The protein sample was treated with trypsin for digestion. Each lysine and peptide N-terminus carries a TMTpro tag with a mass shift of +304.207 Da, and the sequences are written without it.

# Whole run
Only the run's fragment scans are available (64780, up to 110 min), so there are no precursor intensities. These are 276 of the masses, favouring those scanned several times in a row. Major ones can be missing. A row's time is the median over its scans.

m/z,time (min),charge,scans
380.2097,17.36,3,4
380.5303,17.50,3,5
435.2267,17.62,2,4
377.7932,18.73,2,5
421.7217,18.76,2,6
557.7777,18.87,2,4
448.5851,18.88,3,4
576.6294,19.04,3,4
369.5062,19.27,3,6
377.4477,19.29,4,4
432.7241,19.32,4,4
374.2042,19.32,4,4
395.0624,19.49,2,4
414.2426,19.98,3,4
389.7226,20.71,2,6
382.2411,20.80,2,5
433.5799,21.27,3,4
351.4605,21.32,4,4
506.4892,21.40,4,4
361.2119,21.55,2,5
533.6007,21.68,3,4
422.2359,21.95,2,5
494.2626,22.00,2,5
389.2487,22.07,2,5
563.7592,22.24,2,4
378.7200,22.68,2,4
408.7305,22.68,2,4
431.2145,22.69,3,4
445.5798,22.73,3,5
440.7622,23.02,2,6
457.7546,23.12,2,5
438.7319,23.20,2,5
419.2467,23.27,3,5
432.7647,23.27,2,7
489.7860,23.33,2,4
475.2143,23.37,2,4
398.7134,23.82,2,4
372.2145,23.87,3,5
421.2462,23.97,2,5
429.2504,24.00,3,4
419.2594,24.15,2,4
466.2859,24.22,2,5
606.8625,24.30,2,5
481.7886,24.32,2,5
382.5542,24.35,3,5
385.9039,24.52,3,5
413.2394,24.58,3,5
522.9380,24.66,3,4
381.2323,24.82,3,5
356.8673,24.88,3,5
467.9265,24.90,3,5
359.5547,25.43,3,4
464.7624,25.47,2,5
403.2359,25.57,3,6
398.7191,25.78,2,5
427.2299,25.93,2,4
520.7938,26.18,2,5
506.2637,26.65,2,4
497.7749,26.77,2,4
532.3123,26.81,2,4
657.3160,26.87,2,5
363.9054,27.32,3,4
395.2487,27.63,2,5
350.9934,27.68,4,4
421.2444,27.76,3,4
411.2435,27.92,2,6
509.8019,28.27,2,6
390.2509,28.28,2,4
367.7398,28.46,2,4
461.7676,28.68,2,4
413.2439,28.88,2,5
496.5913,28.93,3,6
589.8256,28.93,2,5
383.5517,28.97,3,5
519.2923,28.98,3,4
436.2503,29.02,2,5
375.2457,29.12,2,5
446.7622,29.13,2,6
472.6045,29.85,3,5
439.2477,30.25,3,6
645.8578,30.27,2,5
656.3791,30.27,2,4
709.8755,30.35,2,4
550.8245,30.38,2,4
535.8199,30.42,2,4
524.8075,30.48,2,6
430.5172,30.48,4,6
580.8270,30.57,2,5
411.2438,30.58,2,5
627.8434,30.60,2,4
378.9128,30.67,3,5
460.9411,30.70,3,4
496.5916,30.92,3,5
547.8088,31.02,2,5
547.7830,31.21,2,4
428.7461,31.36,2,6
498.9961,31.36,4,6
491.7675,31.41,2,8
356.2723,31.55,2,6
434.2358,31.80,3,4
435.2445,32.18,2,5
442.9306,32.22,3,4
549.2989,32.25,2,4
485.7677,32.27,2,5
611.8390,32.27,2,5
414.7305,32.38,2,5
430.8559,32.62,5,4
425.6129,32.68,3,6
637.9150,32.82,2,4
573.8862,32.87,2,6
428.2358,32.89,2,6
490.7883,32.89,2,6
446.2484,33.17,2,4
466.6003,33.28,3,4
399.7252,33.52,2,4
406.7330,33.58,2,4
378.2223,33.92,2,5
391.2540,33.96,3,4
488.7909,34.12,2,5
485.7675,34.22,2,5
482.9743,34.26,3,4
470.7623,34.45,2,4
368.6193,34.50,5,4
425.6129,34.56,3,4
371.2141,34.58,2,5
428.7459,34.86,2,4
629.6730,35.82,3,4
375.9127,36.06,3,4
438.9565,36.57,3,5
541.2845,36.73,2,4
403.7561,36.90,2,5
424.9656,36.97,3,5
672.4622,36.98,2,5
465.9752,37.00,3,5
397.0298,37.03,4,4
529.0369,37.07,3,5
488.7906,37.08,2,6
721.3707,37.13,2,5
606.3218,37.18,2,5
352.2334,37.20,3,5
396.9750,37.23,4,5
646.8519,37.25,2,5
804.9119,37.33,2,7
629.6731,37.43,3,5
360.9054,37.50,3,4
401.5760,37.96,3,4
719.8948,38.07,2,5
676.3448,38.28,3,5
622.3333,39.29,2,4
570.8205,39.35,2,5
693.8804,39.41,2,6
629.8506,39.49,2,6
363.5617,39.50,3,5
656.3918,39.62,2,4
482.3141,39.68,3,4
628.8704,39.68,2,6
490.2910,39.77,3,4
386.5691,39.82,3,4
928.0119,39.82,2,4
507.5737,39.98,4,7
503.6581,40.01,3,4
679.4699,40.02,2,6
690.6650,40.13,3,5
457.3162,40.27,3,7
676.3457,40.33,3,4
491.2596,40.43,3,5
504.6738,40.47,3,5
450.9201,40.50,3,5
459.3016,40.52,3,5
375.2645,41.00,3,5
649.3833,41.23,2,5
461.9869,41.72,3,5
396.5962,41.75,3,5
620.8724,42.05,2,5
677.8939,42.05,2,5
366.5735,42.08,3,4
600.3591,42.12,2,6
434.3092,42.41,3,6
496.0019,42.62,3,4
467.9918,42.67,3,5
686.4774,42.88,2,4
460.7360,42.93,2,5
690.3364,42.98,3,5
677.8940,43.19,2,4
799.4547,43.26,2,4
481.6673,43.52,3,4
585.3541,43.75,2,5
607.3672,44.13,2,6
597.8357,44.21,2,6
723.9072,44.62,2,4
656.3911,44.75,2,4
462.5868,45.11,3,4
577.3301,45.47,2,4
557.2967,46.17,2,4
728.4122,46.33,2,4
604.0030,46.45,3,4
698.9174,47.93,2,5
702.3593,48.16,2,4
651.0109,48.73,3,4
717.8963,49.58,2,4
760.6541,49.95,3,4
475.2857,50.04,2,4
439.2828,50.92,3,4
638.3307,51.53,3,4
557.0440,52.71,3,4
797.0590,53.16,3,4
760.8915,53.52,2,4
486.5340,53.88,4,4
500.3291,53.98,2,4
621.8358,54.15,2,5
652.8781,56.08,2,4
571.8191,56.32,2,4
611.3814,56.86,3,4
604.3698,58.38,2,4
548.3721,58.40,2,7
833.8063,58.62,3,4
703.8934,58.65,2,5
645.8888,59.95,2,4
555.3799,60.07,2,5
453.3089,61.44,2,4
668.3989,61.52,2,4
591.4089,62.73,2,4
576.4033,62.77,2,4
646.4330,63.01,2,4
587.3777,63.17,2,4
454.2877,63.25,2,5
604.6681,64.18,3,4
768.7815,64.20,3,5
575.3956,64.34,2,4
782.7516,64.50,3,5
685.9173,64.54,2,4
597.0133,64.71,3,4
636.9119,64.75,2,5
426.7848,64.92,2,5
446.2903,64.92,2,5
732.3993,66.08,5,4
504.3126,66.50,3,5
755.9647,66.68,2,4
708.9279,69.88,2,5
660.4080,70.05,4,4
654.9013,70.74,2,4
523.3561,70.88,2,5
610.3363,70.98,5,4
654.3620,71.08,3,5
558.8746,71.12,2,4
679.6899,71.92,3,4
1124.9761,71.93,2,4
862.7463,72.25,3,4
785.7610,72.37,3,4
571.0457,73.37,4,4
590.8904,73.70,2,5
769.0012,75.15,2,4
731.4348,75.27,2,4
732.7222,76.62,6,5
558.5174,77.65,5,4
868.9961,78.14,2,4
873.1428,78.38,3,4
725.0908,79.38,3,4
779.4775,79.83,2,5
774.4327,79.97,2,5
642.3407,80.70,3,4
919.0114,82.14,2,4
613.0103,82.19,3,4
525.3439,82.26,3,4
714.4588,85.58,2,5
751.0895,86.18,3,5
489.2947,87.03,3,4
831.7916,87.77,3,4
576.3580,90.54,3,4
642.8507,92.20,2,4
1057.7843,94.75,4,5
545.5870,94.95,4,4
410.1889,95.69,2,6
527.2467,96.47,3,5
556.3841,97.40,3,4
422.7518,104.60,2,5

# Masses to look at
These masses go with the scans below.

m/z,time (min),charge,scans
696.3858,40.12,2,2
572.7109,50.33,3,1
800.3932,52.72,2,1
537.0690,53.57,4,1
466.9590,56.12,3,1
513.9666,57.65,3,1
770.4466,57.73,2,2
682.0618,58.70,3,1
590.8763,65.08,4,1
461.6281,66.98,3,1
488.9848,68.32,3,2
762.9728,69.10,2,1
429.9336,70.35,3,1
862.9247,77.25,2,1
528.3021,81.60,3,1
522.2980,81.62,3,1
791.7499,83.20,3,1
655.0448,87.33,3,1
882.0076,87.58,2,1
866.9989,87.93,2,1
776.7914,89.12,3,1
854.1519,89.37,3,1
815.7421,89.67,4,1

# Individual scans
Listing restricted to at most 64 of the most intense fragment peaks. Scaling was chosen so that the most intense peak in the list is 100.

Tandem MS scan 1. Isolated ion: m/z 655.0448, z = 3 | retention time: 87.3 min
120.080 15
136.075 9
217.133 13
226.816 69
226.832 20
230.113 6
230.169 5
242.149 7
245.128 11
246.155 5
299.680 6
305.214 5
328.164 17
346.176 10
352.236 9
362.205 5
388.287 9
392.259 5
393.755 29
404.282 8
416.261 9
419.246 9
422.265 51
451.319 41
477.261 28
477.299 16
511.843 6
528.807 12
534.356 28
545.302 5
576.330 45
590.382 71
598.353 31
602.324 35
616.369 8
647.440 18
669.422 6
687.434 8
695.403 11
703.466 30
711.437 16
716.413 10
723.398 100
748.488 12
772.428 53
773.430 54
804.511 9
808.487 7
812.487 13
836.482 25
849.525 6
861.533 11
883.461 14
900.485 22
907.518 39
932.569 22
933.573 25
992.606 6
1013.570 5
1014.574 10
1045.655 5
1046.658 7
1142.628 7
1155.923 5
Proposed sequence: GDVFIAPFTLM[+15.9949]K
Conf.: firm, 99%
Peak labels: 451.32 is y(1), 598.35 is y(2), 299.68 is y(2)++, 711.44 is y(3), 812.49 is y(4), 528.81 is y(6)++, 477.26 is b(2), 576.33 is b(3), 723.40 is b(4), 836.48 is b(5), 907.52 is b(6), 534.36 is y(2)-CH4SO, 647.44 is y(3)-CH4SO, 748.49 is y(4)-CH4SO, 992.61 is y(6)-CH4SO, 695.40 is a(4), 808.49 is a(5), 328.16 is internal PFT-H2O, 346.18 is internal PFT, 362.21 is internal FTL, 120.08 is imm. F, 305.21 is tag ion

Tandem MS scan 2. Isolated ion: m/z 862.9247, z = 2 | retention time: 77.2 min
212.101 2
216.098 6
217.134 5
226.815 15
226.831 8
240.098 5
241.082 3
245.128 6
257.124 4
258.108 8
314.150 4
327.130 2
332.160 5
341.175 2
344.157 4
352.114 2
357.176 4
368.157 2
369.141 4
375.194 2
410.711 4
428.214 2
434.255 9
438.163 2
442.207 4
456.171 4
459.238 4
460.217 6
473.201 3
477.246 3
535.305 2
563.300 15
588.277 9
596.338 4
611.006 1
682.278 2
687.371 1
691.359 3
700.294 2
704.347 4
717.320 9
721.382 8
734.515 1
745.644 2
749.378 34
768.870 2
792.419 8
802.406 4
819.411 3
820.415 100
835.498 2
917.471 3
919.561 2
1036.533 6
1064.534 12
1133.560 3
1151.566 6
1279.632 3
Proposed sequence: EEWAPFSQQEVA
Conf.: firm, 99%
Peak labels: 434.26 is b(1), 563.30 is b(2), 749.38 is b(3), 820.42 is b(4), 917.47 is b(5), 1064.53 is b(6), 1151.57 is b(7), 1279.63 is b(8), 428.21 is y(4)-H2O, 802.41 is b(4)-H2O, 1133.56 is b(7)-H2O, 535.31 is a(2), 721.38 is a(3), 792.42 is a(4), 216.10 is internal SQ, 217.13 is internal PF-CO, 240.10 is internal QE-H2O, 245.13 is internal PF, 257.12 is internal QQ, 258.11 is internal QE, 314.15 is internal PFS-H2O, 332.16 is internal PFS, 344.16 is internal SQQ, 357.18 is internal QEV, 460.22 is internal PFSQ, 473.20 is internal SQQE, 588.28 is internal PFSQQ, 717.32 is internal PFSQQE

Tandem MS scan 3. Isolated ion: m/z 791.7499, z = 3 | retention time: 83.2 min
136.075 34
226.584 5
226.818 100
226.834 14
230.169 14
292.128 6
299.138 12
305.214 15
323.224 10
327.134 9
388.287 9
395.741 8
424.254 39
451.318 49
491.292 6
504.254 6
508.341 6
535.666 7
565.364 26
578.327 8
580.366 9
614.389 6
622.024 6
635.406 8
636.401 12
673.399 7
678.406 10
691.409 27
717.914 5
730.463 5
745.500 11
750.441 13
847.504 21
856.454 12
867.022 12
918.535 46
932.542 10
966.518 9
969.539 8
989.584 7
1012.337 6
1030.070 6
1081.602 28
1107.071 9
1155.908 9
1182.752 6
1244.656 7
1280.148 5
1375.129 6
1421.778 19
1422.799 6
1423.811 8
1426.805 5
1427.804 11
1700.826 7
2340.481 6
Proposed sequence: WSIVGAYYYDTNANK
Conf.: firm, 99%
Peak labels: 451.32 is y(1), 565.36 is y(2), 636.40 is y(3), 750.44 is y(4), 966.52 is y(6), 491.29 is b(1), 578.33 is b(2), 691.41 is b(3), 847.50 is b(5), 918.54 is b(6), 1081.60 is b(7), 1244.66 is b(8), 673.40 is b(3)-H2O, 292.13 is internal GAY, 136.08 is imm. Y, 305.21 is tag ion

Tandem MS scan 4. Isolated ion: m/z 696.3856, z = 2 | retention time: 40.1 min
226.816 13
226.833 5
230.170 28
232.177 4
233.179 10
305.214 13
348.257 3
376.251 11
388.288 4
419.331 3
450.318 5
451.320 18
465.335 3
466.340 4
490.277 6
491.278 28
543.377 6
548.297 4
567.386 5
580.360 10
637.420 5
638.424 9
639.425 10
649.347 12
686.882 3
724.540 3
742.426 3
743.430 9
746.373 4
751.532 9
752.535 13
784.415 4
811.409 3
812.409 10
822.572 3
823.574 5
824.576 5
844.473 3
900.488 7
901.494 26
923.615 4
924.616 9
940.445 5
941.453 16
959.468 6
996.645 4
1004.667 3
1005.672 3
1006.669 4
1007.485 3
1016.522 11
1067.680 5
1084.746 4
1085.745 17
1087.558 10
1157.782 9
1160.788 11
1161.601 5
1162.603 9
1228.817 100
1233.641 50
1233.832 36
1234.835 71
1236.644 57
Proposed sequence: ADGTYEK
Conf.: firm, 99%
Peak labels: 451.32 is y(1), 580.36 is y(2), 743.43 is y(3), 844.47 is y(4), 901.49 is y(5), 1016.52 is y(6), 376.25 is b(1), 491.28 is b(2), 548.30 is b(3), 649.35 is b(4), 812.41 is b(5), 941.45 is b(6), 348.26 is a(1), 784.42 is a(5), 305.21 is tag ion

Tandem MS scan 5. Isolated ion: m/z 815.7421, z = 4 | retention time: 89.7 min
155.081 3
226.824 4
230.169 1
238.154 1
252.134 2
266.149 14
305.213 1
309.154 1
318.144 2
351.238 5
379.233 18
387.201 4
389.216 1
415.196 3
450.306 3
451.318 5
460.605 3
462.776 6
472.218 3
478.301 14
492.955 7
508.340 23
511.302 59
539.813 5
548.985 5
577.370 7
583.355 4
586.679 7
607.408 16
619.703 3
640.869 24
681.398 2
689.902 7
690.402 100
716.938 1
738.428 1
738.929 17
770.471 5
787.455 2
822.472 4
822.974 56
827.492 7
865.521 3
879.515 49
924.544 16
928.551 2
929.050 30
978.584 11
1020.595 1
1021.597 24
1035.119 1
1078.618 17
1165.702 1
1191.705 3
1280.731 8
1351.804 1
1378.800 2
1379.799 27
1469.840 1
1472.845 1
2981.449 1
Proposed sequence: LKEADDVPPAIVVLIGPPGYVGK
Conf.: firm, 99%
Peak labels: 451.32 is y(1), 508.34 is y(2), 607.41 is y(3), 770.47 is y(4), 827.49 is y(5), 924.54 is y(6), 462.78 is y(6)++, 1021.60 is y(7), 511.30 is y(7)++, 1078.62 is y(8), 539.81 is y(8)++, 1191.71 is y(9), 1165.70 is b(5), 583.36 is b(5)++, 1280.73 is b(6), 640.87 is b(6)++, 1379.80 is b(7), 690.40 is b(7)++, 738.93 is b(8)++, 787.46 is b(9)++, 822.97 is b(10)++, 879.52 is b(11)++, 929.05 is b(12)++, 978.58 is b(13)++, 1035.12 is b(14)++, 681.40 is b(7)-H2O++, 1351.80 is a(7), 155.08 is internal GP, 252.13 is internal GPP, 266.15 is internal PPA, 309.15 is internal GPPG, 318.14 is internal PGY, 379.23 is internal PPAI, 415.20 is internal PPGY, 478.30 is internal PPAIV, 577.37 is internal PPAIVV, 305.21 is tag ion

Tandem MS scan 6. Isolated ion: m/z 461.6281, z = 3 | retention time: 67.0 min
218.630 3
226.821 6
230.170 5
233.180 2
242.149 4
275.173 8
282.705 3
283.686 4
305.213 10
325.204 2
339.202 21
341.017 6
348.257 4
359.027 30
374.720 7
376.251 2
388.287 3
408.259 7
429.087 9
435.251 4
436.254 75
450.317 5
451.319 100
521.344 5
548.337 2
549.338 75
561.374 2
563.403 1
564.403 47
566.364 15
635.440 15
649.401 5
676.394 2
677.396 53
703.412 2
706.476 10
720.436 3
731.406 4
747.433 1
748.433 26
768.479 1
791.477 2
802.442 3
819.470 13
Proposed sequence: MLQAAIK
Conf.: firm, 99%
Peak labels: 451.32 is y(1), 564.40 is y(2), 282.71 is y(2)++, 635.44 is y(3), 706.48 is y(4), 436.25 is b(1), 549.34 is b(2), 677.40 is b(3), 748.43 is b(4), 819.47 is b(5), 731.41 is b(4)-NH3, 802.44 is b(5)-NH3, 408.26 is a(1), 521.34 is a(2), 649.40 is a(3), 720.44 is a(4), 791.48 is a(5), 242.15 is internal LQ, 305.21 is tag ion

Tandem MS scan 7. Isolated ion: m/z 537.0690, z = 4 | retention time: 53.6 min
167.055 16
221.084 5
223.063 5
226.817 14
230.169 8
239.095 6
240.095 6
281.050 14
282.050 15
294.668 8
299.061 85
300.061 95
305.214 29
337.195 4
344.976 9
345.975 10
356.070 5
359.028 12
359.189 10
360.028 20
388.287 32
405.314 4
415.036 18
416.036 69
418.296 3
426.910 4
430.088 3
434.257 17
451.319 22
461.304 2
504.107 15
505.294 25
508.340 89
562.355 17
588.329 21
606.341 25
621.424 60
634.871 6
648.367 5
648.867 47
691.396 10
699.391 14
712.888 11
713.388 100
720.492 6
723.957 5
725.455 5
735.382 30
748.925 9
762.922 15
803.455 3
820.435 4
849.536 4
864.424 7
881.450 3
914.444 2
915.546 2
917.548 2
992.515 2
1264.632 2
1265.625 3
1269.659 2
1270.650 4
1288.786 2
Proposed sequence: EATEEKEVIGK
Conf.: firm, 99%
Peak labels: 451.32 is y(1), 508.34 is y(2), 621.42 is y(3), 720.49 is y(4), 849.54 is y(5), 434.26 is b(1), 505.29 is b(2), 606.34 is b(3), 735.38 is b(4), 864.42 is b(5), 648.87 is b(6)++, 713.39 is b(7)++, 762.92 is b(8)++, 588.33 is b(3)-H2O, 562.36 is internal EK, 691.40 is internal EEK, 820.44 is internal EEKE, 305.21 is tag ion

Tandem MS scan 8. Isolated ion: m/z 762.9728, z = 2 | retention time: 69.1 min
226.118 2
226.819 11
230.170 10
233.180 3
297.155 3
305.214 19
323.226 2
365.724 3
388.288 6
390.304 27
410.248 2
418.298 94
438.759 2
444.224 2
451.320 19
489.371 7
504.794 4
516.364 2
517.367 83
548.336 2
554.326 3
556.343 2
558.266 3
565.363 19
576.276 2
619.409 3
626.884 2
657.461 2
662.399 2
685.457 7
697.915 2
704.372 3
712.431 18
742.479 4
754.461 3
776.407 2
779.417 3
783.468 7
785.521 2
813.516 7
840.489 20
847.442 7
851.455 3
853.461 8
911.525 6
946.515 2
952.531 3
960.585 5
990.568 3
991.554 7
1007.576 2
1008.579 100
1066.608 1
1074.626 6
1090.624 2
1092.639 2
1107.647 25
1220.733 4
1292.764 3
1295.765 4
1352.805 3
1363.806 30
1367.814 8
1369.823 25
Proposed sequence: IVPAGAFNK
Conf.: firm, 99%
Peak labels: 451.32 is y(1), 565.36 is y(2), 712.43 is y(3), 783.47 is y(4), 840.49 is y(5), 911.53 is y(6), 1008.58 is y(7), 504.79 is y(7)++, 1107.65 is y(8), 554.33 is y(8)++, 418.30 is b(1), 517.37 is b(2), 685.46 is b(4), 742.48 is b(5), 813.52 is b(6), 960.59 is b(7), 1074.63 is b(8), 548.34 is y(2)-NH3, 991.55 is y(7)-NH3, 1090.62 is y(8)-NH3, 390.30 is a(1), 489.37 is a(2), 657.46 is a(4), 785.52 is a(6), 754.46 is p-NH3++, 226.12 is internal PAG, 297.16 is internal PAGA, 444.22 is internal PAGAF, 558.27 is internal PAGAFN, 305.21 is tag ion

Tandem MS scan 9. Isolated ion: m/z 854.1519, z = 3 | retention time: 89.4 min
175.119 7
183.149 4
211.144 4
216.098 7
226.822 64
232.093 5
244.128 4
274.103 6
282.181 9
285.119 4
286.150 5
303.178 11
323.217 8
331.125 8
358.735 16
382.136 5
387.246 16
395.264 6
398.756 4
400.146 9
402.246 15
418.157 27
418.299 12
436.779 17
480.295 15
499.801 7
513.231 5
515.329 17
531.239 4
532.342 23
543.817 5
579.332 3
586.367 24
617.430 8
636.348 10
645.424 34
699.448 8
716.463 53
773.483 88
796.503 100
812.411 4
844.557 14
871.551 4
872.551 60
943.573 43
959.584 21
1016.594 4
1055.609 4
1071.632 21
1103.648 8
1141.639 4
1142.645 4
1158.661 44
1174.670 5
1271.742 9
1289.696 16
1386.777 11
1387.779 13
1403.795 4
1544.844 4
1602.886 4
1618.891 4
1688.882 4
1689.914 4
Proposed sequence: LNLAGVSGSADLSQFPIALVQR
Conf.: firm, 99%
Peak labels: 175.12 is y(1), 303.18 is y(2), 402.25 is y(3), 515.33 is y(4), 586.37 is y(5), 699.45 is y(6), 796.50 is y(7), 398.76 is y(7)++, 943.57 is y(8), 1071.63 is y(9), 1158.66 is y(10), 1271.74 is y(11), 1386.78 is y(12), 1544.84 is y(14), 1688.88 is y(16), 418.30 is b(1), 532.34 is b(2), 645.42 is b(3), 716.46 is b(4), 773.48 is b(5), 872.55 is b(6), 959.58 is b(7), 1174.67 is b(10), 1289.70 is b(11), 286.15 is y(2)-NH3, 1141.64 is y(10)-NH3, 617.43 is a(3), 844.56 is a(6), 183.15 is internal PI-CO, 211.14 is internal PI, 216.10 is internal SQ, 232.09 is internal SGS, 244.13 is internal GVS, 274.10 is internal SAD, 282.18 is internal PIA, 331.13 is internal GSAD, 395.26 is internal PIAL, 1142.65 is y(10)-NH3 M+1, 1387.78 is y(12) M+1

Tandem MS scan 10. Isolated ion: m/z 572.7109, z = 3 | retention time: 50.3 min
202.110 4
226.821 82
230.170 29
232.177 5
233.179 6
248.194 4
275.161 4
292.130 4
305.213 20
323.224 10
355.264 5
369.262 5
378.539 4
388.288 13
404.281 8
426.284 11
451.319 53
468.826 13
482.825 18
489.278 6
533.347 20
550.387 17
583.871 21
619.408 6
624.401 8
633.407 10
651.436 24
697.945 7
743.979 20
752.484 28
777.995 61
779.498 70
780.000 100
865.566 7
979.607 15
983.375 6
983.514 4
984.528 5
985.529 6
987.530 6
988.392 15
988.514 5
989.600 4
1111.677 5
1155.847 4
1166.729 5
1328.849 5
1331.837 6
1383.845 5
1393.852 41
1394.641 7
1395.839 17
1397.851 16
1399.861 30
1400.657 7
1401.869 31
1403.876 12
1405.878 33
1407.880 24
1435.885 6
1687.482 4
Proposed sequence: KNLTTVK
Conf.: firm, 99%
Peak labels: 451.32 is y(1), 550.39 is y(2), 651.44 is y(3), 752.48 is y(4), 865.57 is y(5), 979.61 is y(6), 369.26 is b(1)++, 426.28 is b(2)++, 482.83 is b(3)++, 533.35 is b(4)++, 1166.73 is b(5), 583.87 is b(5)++, 633.41 is b(6)++, 624.40 is b(6)-H2O++, 305.21 is tag ion

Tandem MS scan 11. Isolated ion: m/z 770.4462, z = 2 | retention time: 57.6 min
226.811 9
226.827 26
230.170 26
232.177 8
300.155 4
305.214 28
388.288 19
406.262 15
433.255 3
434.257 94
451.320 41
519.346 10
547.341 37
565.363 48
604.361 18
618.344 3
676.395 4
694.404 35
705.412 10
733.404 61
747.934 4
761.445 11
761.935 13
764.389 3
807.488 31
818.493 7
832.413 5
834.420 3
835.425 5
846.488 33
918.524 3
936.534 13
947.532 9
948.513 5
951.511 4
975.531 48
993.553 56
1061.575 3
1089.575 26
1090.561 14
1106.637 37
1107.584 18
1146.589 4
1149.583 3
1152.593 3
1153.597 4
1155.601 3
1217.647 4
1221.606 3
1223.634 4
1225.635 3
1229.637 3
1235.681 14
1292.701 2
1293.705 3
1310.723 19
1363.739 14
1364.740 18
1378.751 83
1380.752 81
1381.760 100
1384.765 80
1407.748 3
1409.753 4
Proposed sequence: EIGELENK
Conf.: firm, 99%
Peak labels: 451.32 is y(1), 565.36 is y(2), 694.40 is y(3), 807.49 is y(4), 936.53 is y(5), 993.55 is y(6), 1106.64 is y(7), 434.26 is b(1), 547.34 is b(2), 604.36 is b(3), 733.40 is b(4), 846.49 is b(5), 975.53 is b(6), 1089.58 is b(7), 676.40 is y(3)-H2O, 918.52 is y(5)-H2O, 406.26 is a(1), 519.35 is a(2), 705.41 is a(4), 818.49 is a(5), 947.53 is a(6), 1061.58 is a(7), 761.45 is p-H2O++, 761.94 is p-NH3++, 300.16 is internal IGE, 305.21 is tag ion

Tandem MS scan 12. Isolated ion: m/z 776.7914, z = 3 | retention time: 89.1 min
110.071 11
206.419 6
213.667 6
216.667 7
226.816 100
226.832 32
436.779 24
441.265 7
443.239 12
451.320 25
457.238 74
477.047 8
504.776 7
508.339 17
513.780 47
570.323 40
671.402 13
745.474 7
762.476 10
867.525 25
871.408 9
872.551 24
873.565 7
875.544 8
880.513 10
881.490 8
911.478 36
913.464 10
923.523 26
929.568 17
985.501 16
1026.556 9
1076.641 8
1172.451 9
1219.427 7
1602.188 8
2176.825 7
Proposed sequence: GDALDHLLIFGPPGLGK
Conf.: firm, 99%
Peak labels: 451.32 is y(1), 508.34 is y(2), 872.55 is y(6), 436.78 is y(6)++, 929.57 is y(7), 1076.64 is y(8), 913.46 is b(6), 457.24 is b(6)++, 1026.56 is b(7), 513.78 is b(7)++, 570.32 is b(8)++, 504.78 is b(7)-H2O++, 110.07 is imm. H

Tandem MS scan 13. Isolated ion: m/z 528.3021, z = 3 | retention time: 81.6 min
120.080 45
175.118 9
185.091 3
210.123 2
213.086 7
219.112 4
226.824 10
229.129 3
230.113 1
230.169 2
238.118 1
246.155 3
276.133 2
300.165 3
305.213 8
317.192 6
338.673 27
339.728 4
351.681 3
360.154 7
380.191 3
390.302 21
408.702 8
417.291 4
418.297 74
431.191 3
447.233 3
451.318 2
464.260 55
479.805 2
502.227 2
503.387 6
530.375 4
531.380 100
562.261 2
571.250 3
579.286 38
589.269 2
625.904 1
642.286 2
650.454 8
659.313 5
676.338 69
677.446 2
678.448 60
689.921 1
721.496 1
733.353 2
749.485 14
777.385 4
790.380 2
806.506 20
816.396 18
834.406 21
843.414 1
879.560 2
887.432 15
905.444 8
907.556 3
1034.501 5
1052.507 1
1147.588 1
Proposed sequence: IIFAGTPDFAAR
Conf.: firm, 99%
Peak labels: 175.12 is y(1), 246.16 is y(2), 317.19 is y(3), 464.26 is y(4), 579.29 is y(5), 676.34 is y(6), 338.67 is y(6)++, 777.39 is y(7), 834.41 is y(8), 905.44 is y(9), 1052.51 is y(10), 418.30 is b(1), 531.38 is b(2), 678.45 is b(3), 749.49 is b(4), 806.51 is b(5), 907.56 is b(6), 229.13 is y(2)-NH3, 300.17 is y(3)-NH3, 447.23 is y(4)-NH3, 562.26 is y(5)-NH3, 659.31 is y(6)-NH3, 380.19 is y(7)-H2O++, 816.40 is y(8)-H2O, 408.70 is y(8)-H2O++, 887.43 is y(9)-H2O, 1034.50 is y(10)-H2O, 1147.59 is y(11)-H2O, 390.30 is a(1), 503.39 is a(2), 650.45 is a(3), 879.56 is a(6), 185.09 is internal PD-CO, 213.09 is internal PD, 219.11 is internal FA, 230.11 is internal AGT, 276.13 is internal FAG, 360.15 is internal PDF, 431.19 is internal PDFA, 502.23 is internal PDFAA, 120.08 is imm. F, 305.21 is tag ion

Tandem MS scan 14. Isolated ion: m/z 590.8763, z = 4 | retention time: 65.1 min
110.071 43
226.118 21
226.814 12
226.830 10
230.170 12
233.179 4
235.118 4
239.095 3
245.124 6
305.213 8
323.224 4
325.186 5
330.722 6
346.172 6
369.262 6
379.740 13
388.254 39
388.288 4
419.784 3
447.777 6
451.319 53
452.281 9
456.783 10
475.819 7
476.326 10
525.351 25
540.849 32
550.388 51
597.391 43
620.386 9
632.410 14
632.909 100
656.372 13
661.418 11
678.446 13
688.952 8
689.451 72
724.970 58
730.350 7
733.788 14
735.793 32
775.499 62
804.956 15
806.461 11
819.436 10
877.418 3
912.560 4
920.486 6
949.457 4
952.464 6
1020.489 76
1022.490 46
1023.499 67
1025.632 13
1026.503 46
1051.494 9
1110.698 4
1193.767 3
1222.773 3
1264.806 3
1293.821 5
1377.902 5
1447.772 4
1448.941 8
Proposed sequence: KTIEIALAHPQVK
Conf.: firm, 99%
Peak labels: 451.32 is y(1), 550.39 is y(2), 678.45 is y(3), 775.50 is y(4), 388.25 is y(4)++, 912.56 is y(5), 456.78 is y(5)++, 369.26 is b(1)++, 419.78 is b(2)++, 476.33 is b(3)++, 540.85 is b(4)++, 1193.77 is b(5), 597.39 is b(5)++, 1264.81 is b(6), 632.91 is b(6)++, 1377.90 is b(7), 689.45 is b(7)++, 1448.94 is b(8), 724.97 is b(8)++, 661.42 is y(3)-NH3, 379.74 is y(4)-NH3++, 226.12 is internal PQ, 235.12 is internal HP, 325.19 is internal PQV, 110.07 is imm. H, 305.21 is tag ion
Probable co-eluting peptide: FFGYTSR (2+, m/z 591.32): 656.37 is b(3), 730.35 is y(6), 819.44 is b(4), 920.49 is b(5)

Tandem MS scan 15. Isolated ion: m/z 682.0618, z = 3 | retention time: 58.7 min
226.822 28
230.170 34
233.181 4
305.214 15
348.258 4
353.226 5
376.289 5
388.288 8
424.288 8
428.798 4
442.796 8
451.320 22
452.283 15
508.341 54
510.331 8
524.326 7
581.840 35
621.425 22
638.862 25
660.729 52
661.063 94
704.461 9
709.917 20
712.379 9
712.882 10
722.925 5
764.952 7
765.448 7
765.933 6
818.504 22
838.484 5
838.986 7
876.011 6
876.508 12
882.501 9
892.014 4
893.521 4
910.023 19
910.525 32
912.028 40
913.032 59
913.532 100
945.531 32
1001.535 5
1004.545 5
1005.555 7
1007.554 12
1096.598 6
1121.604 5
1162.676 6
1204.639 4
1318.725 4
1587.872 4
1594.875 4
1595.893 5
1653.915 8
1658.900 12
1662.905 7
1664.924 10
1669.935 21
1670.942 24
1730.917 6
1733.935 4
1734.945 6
Proposed sequence: FKYDNM[+15.9949]IGK
Conf.: firm, 99%
Peak labels: 451.32 is y(1), 508.34 is y(2), 621.43 is y(3), 882.50 is y(5), 452.28 is b(1), 442.80 is b(2)++, 524.33 is b(3)++, 1162.68 is b(4), 581.84 is b(4)++, 638.86 is b(5)++, 712.38 is b(6)++, 704.46 is y(4)-CH4SO, 818.50 is y(5)-CH4SO, 1096.60 is y(7)-CH4SO, 424.29 is a(1), 660.73 is p-CH4SO+++, 305.21 is tag ion, 661.06 is p-CH4SO+++ M+1, 712.88 is b(6)++ M+1

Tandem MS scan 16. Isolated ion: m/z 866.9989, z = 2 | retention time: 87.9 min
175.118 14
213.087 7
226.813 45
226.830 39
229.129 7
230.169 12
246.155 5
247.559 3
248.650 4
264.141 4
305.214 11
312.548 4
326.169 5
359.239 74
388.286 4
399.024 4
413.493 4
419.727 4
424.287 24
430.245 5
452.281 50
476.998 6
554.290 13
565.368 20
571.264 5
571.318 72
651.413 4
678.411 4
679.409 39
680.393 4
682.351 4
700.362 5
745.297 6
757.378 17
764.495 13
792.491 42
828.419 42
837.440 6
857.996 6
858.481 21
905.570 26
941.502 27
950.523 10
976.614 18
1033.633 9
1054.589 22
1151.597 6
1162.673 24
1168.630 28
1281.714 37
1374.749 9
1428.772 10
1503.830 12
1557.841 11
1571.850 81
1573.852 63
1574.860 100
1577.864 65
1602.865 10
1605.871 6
Proposed sequence: FLNLIAGEPDIAR
Conf.: firm, 99%
Peak labels: 175.12 is y(1), 246.16 is y(2), 359.24 is y(3), 571.32 is y(5), 700.36 is y(6), 757.38 is y(7), 828.42 is y(8), 941.50 is y(9), 1054.59 is y(10), 1168.63 is y(11), 1281.71 is y(12), 452.28 is b(1), 565.37 is b(2), 679.41 is b(3), 792.49 is b(4), 905.57 is b(5), 976.61 is b(6), 1033.63 is b(7), 1162.67 is b(8), 1374.75 is b(10), 229.13 is y(2)-NH3, 554.29 is y(5)-NH3, 682.35 is y(6)-H2O, 1151.60 is y(11)-NH3, 424.29 is a(1), 651.41 is a(3), 764.50 is a(4), 858.00 is p-H2O++, 858.48 is p-NH3++, 213.09 is internal PD, 326.17 is internal PDI, 305.21 is tag ion

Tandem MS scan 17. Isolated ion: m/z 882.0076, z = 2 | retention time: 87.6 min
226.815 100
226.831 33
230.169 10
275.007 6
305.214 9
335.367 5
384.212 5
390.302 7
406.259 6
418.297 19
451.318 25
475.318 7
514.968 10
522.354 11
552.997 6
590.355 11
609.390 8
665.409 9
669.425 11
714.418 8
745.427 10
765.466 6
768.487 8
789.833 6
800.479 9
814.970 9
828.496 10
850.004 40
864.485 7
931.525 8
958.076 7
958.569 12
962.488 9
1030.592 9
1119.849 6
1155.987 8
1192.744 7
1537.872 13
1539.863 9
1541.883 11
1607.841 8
Proposed sequence: LGM[+15.9949]LEMVFAK
Conf.: good, 90%
Lower-ranked matches: LGMLEM[+15.9949]VFAK - speculative, 5%
The peaks do not settle the modification site.
Peak labels, taking the likeliest candidate: 451.32 is y(1), 522.35 is y(2), 669.43 is y(3), 768.49 is y(4), 418.30 is b(1), 475.32 is b(2), 864.49 is b(5), 800.48 is b(5)-CH4SO, 931.53 is b(6)-CH4SO, 1030.59 is b(7)-CH4SO, 390.30 is a(1), 850.00 is p-CH4SO++, 305.21 is tag ion

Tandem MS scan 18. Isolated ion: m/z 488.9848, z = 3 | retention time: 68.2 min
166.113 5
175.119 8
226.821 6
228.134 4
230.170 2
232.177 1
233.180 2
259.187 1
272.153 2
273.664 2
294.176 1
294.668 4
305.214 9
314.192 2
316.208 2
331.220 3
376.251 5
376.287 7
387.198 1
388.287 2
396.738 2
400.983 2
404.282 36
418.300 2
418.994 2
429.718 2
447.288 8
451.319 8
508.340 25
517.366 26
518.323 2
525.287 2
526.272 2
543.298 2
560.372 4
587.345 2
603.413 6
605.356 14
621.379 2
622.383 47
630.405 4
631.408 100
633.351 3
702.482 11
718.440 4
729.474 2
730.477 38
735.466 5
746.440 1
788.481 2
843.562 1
Proposed sequence: VINVINGK
Conf.: firm, 99%
Peak labels: 451.32 is y(1), 508.34 is y(2), 622.38 is y(3), 735.47 is y(4), 404.28 is b(1), 517.37 is b(2), 631.41 is b(3), 730.48 is b(4), 843.56 is b(5), 605.36 is y(3)-NH3, 718.44 is y(4)-NH3, 376.29 is a(1), 603.41 is a(3), 702.48 is a(4), 228.13 is internal IN, 305.21 is tag ion

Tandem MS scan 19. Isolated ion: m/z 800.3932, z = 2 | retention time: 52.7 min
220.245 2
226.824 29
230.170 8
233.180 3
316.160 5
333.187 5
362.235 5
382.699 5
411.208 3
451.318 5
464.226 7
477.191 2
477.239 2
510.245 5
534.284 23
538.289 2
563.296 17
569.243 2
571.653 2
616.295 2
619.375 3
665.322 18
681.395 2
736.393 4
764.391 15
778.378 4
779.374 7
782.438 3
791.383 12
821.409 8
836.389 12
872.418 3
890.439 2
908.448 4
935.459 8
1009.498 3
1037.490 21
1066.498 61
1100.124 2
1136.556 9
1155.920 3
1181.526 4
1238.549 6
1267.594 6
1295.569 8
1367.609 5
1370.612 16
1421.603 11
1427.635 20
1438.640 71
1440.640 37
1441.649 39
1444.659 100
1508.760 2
Proposed sequence: GGDMVGSEVMTGR
Conf.: firm, 99%
Peak labels: 333.19 is y(3), 464.23 is y(4), 563.30 is y(5), 779.37 is y(7), 836.39 is y(8), 935.46 is y(9), 1066.50 is y(10), 1181.53 is y(11), 1238.55 is y(12), 362.24 is b(1), 534.28 is b(3), 665.32 is b(4), 764.39 is b(5), 821.41 is b(6), 908.45 is b(7), 1037.49 is b(8), 1136.56 is b(9), 1267.59 is b(10), 316.16 is y(3)-NH3, 890.44 is b(7)-H2O, 736.39 is a(5), 1009.50 is a(8), 791.38 is p-H2O++

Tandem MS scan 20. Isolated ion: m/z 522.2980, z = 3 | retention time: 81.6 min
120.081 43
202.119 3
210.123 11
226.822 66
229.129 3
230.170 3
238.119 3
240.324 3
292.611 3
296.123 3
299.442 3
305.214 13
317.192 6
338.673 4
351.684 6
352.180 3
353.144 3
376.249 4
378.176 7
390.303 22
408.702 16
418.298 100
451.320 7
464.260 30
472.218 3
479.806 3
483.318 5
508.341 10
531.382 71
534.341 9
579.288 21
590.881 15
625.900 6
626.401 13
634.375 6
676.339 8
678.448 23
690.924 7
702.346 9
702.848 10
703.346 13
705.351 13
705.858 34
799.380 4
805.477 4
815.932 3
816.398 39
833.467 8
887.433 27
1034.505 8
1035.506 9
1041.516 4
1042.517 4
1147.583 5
Relative to scan 13, this peptide measures about 18.01 Da lighter. The peaks in common include scan 13's b(1), b(2), b(3), y(3), y(4), y(5), y(6) and y(6)++. Shifted by that mass: that scan's y(8) to 816.40, y(9) to 887.43, y(10) to 1034.51.
Proposed sequence: IIFAGT[-18.0106]PDFAAR
Conf.: good, 90%
Peak labels: 317.19 is y(3), 464.26 is y(4), 579.29 is y(5), 676.34 is y(6), 338.67 is y(6)++, 816.40 is y(8), 408.70 is y(8)++, 887.43 is y(9), 1034.51 is y(10), 1147.58 is y(11), 418.30 is b(1), 531.38 is b(2), 678.45 is b(3), 229.13 is y(2)-NH3, 390.30 is a(1), 238.12 is internal GT[-18.0106]P, 296.12 is internal T[-18.0106]PD, 353.14 is internal GT[-18.0106]PD, 120.08 is imm. F, 305.21 is tag ion, 1035.51 is y(10) M+1

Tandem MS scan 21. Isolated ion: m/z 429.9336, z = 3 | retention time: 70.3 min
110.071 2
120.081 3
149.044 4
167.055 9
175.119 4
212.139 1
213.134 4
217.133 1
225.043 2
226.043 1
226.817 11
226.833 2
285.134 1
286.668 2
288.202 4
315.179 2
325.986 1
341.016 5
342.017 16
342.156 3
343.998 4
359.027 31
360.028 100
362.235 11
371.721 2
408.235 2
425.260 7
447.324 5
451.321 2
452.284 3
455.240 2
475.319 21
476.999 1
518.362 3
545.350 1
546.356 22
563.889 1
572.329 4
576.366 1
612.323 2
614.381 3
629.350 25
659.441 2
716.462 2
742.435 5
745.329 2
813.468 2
Proposed sequence: GLALGFHLR
Conf.: firm, 99%
Peak labels: 175.12 is y(1), 288.20 is y(2), 425.26 is y(3), 213.13 is y(3)++, 572.33 is y(4), 286.67 is y(4)++, 629.35 is y(5), 315.18 is y(5)++, 742.44 is y(6), 371.72 is y(6)++, 813.47 is y(7), 362.24 is b(1), 475.32 is b(2), 546.36 is b(3), 659.44 is b(4), 716.46 is b(5), 408.24 is y(3)-NH3, 612.32 is y(5)-NH3, 447.32 is a(2), 518.36 is a(3), 342.16 is internal GFH, 455.24 is internal LGFH, 110.07 is imm. H, 120.08 is imm. F

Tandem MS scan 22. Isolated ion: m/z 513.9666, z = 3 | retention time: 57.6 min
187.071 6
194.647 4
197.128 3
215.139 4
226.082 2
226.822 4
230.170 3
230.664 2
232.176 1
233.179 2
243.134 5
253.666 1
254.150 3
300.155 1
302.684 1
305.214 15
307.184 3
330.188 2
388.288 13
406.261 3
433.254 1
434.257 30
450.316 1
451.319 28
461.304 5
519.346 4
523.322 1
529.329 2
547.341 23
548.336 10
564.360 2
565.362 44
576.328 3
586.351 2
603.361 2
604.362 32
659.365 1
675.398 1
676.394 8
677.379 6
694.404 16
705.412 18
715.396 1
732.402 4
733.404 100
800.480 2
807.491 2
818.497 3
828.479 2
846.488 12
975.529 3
The same neutral mass as scan 11, at another charge and at about the same time. Recurring here: that scan's b(3), b(4), b(5), b(6), y(1), y(2), y(3) and y(4).
Proposed sequence: EIGELENK
Conf.: firm, 99%
Peak labels: 451.32 is y(1), 565.36 is y(2), 694.40 is y(3), 807.49 is y(4), 434.26 is b(1), 547.34 is b(2), 604.36 is b(3), 733.40 is b(4), 846.49 is b(5), 975.53 is b(6), 548.34 is y(2)-NH3, 676.39 is y(3)-H2O, 677.38 is y(3)-NH3, 529.33 is b(2)-H2O, 586.35 is b(3)-H2O, 715.40 is b(4)-H2O, 828.48 is b(5)-H2O, 406.26 is a(1), 519.35 is a(2), 705.41 is a(4), 818.50 is a(5), 187.07 is internal GE, 215.14 is internal EL-CO, 243.13 is internal EL, 300.16 is internal IGE, 305.21 is tag ion

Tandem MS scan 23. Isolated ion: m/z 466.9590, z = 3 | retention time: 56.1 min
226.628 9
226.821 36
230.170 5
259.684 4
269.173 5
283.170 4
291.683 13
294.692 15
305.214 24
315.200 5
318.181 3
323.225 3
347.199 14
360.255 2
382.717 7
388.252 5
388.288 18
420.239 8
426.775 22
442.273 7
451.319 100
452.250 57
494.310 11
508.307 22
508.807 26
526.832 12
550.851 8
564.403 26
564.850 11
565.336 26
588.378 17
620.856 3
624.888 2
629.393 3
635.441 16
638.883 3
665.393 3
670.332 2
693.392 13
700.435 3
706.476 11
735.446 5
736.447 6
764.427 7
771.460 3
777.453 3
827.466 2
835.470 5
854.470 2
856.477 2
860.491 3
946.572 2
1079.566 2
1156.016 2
Relative to scan 6, the neutral mass is about 15.99 Da heavier. Recurring here: scan 6's y(1), y(2), y(3) and y(4). Shifted by that mass: scan 6's b(1) to 452.25, b(2) to 565.34, b(3) to 693.39, b(4) to 764.43, b(5) to 835.47.
Proposed sequence: M[+15.9949]LQAAIK
Conf.: firm, 99%
Peak labels: 451.32 is y(1), 564.40 is y(2), 635.44 is y(3), 706.48 is y(4), 452.25 is b(1), 565.34 is b(2), 693.39 is b(3), 764.43 is b(4), 835.47 is b(5), 629.39 is b(3)-CH4SO, 700.44 is b(4)-CH4SO, 665.39 is a(3), 305.21 is tag ion

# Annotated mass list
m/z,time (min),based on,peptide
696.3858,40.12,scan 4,ADGTYEK
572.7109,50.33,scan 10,KNLTTVK
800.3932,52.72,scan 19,GGDMVGSEVMTGR
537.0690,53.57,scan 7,EATEEKEVIGK
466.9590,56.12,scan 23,M[+15.9949]LQAAIK
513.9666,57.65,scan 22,EIGELENK
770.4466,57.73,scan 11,EIGELENK
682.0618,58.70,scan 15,FKYDNM[+15.9949]IGK
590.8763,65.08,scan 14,KTIEIALAHPQVK
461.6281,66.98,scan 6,MLQAAIK
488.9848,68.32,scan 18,VINVINGK
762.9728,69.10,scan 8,IVPAGAFNK
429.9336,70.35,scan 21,GLALGFHLR
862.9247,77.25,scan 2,EEWAPFSQQEVA
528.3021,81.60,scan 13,IIFAGTPDFAAR
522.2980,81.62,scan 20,IIFAGT[-18.0106]PDFAAR
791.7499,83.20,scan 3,WSIVGAYYYDTNANK
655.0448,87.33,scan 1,GDVFIAPFTLM[+15.9949]K
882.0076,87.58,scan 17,LGM[+15.9949]LEMVFAK (site uncertain)
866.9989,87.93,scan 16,FLNLIAGEPDIAR
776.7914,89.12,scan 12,GDALDHLLIFGPPGLGK
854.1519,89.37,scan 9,LNLAGVSGSADLSQFPIALVQR
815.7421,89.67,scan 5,LKEADDVPPAIVVLIGPPGYVGK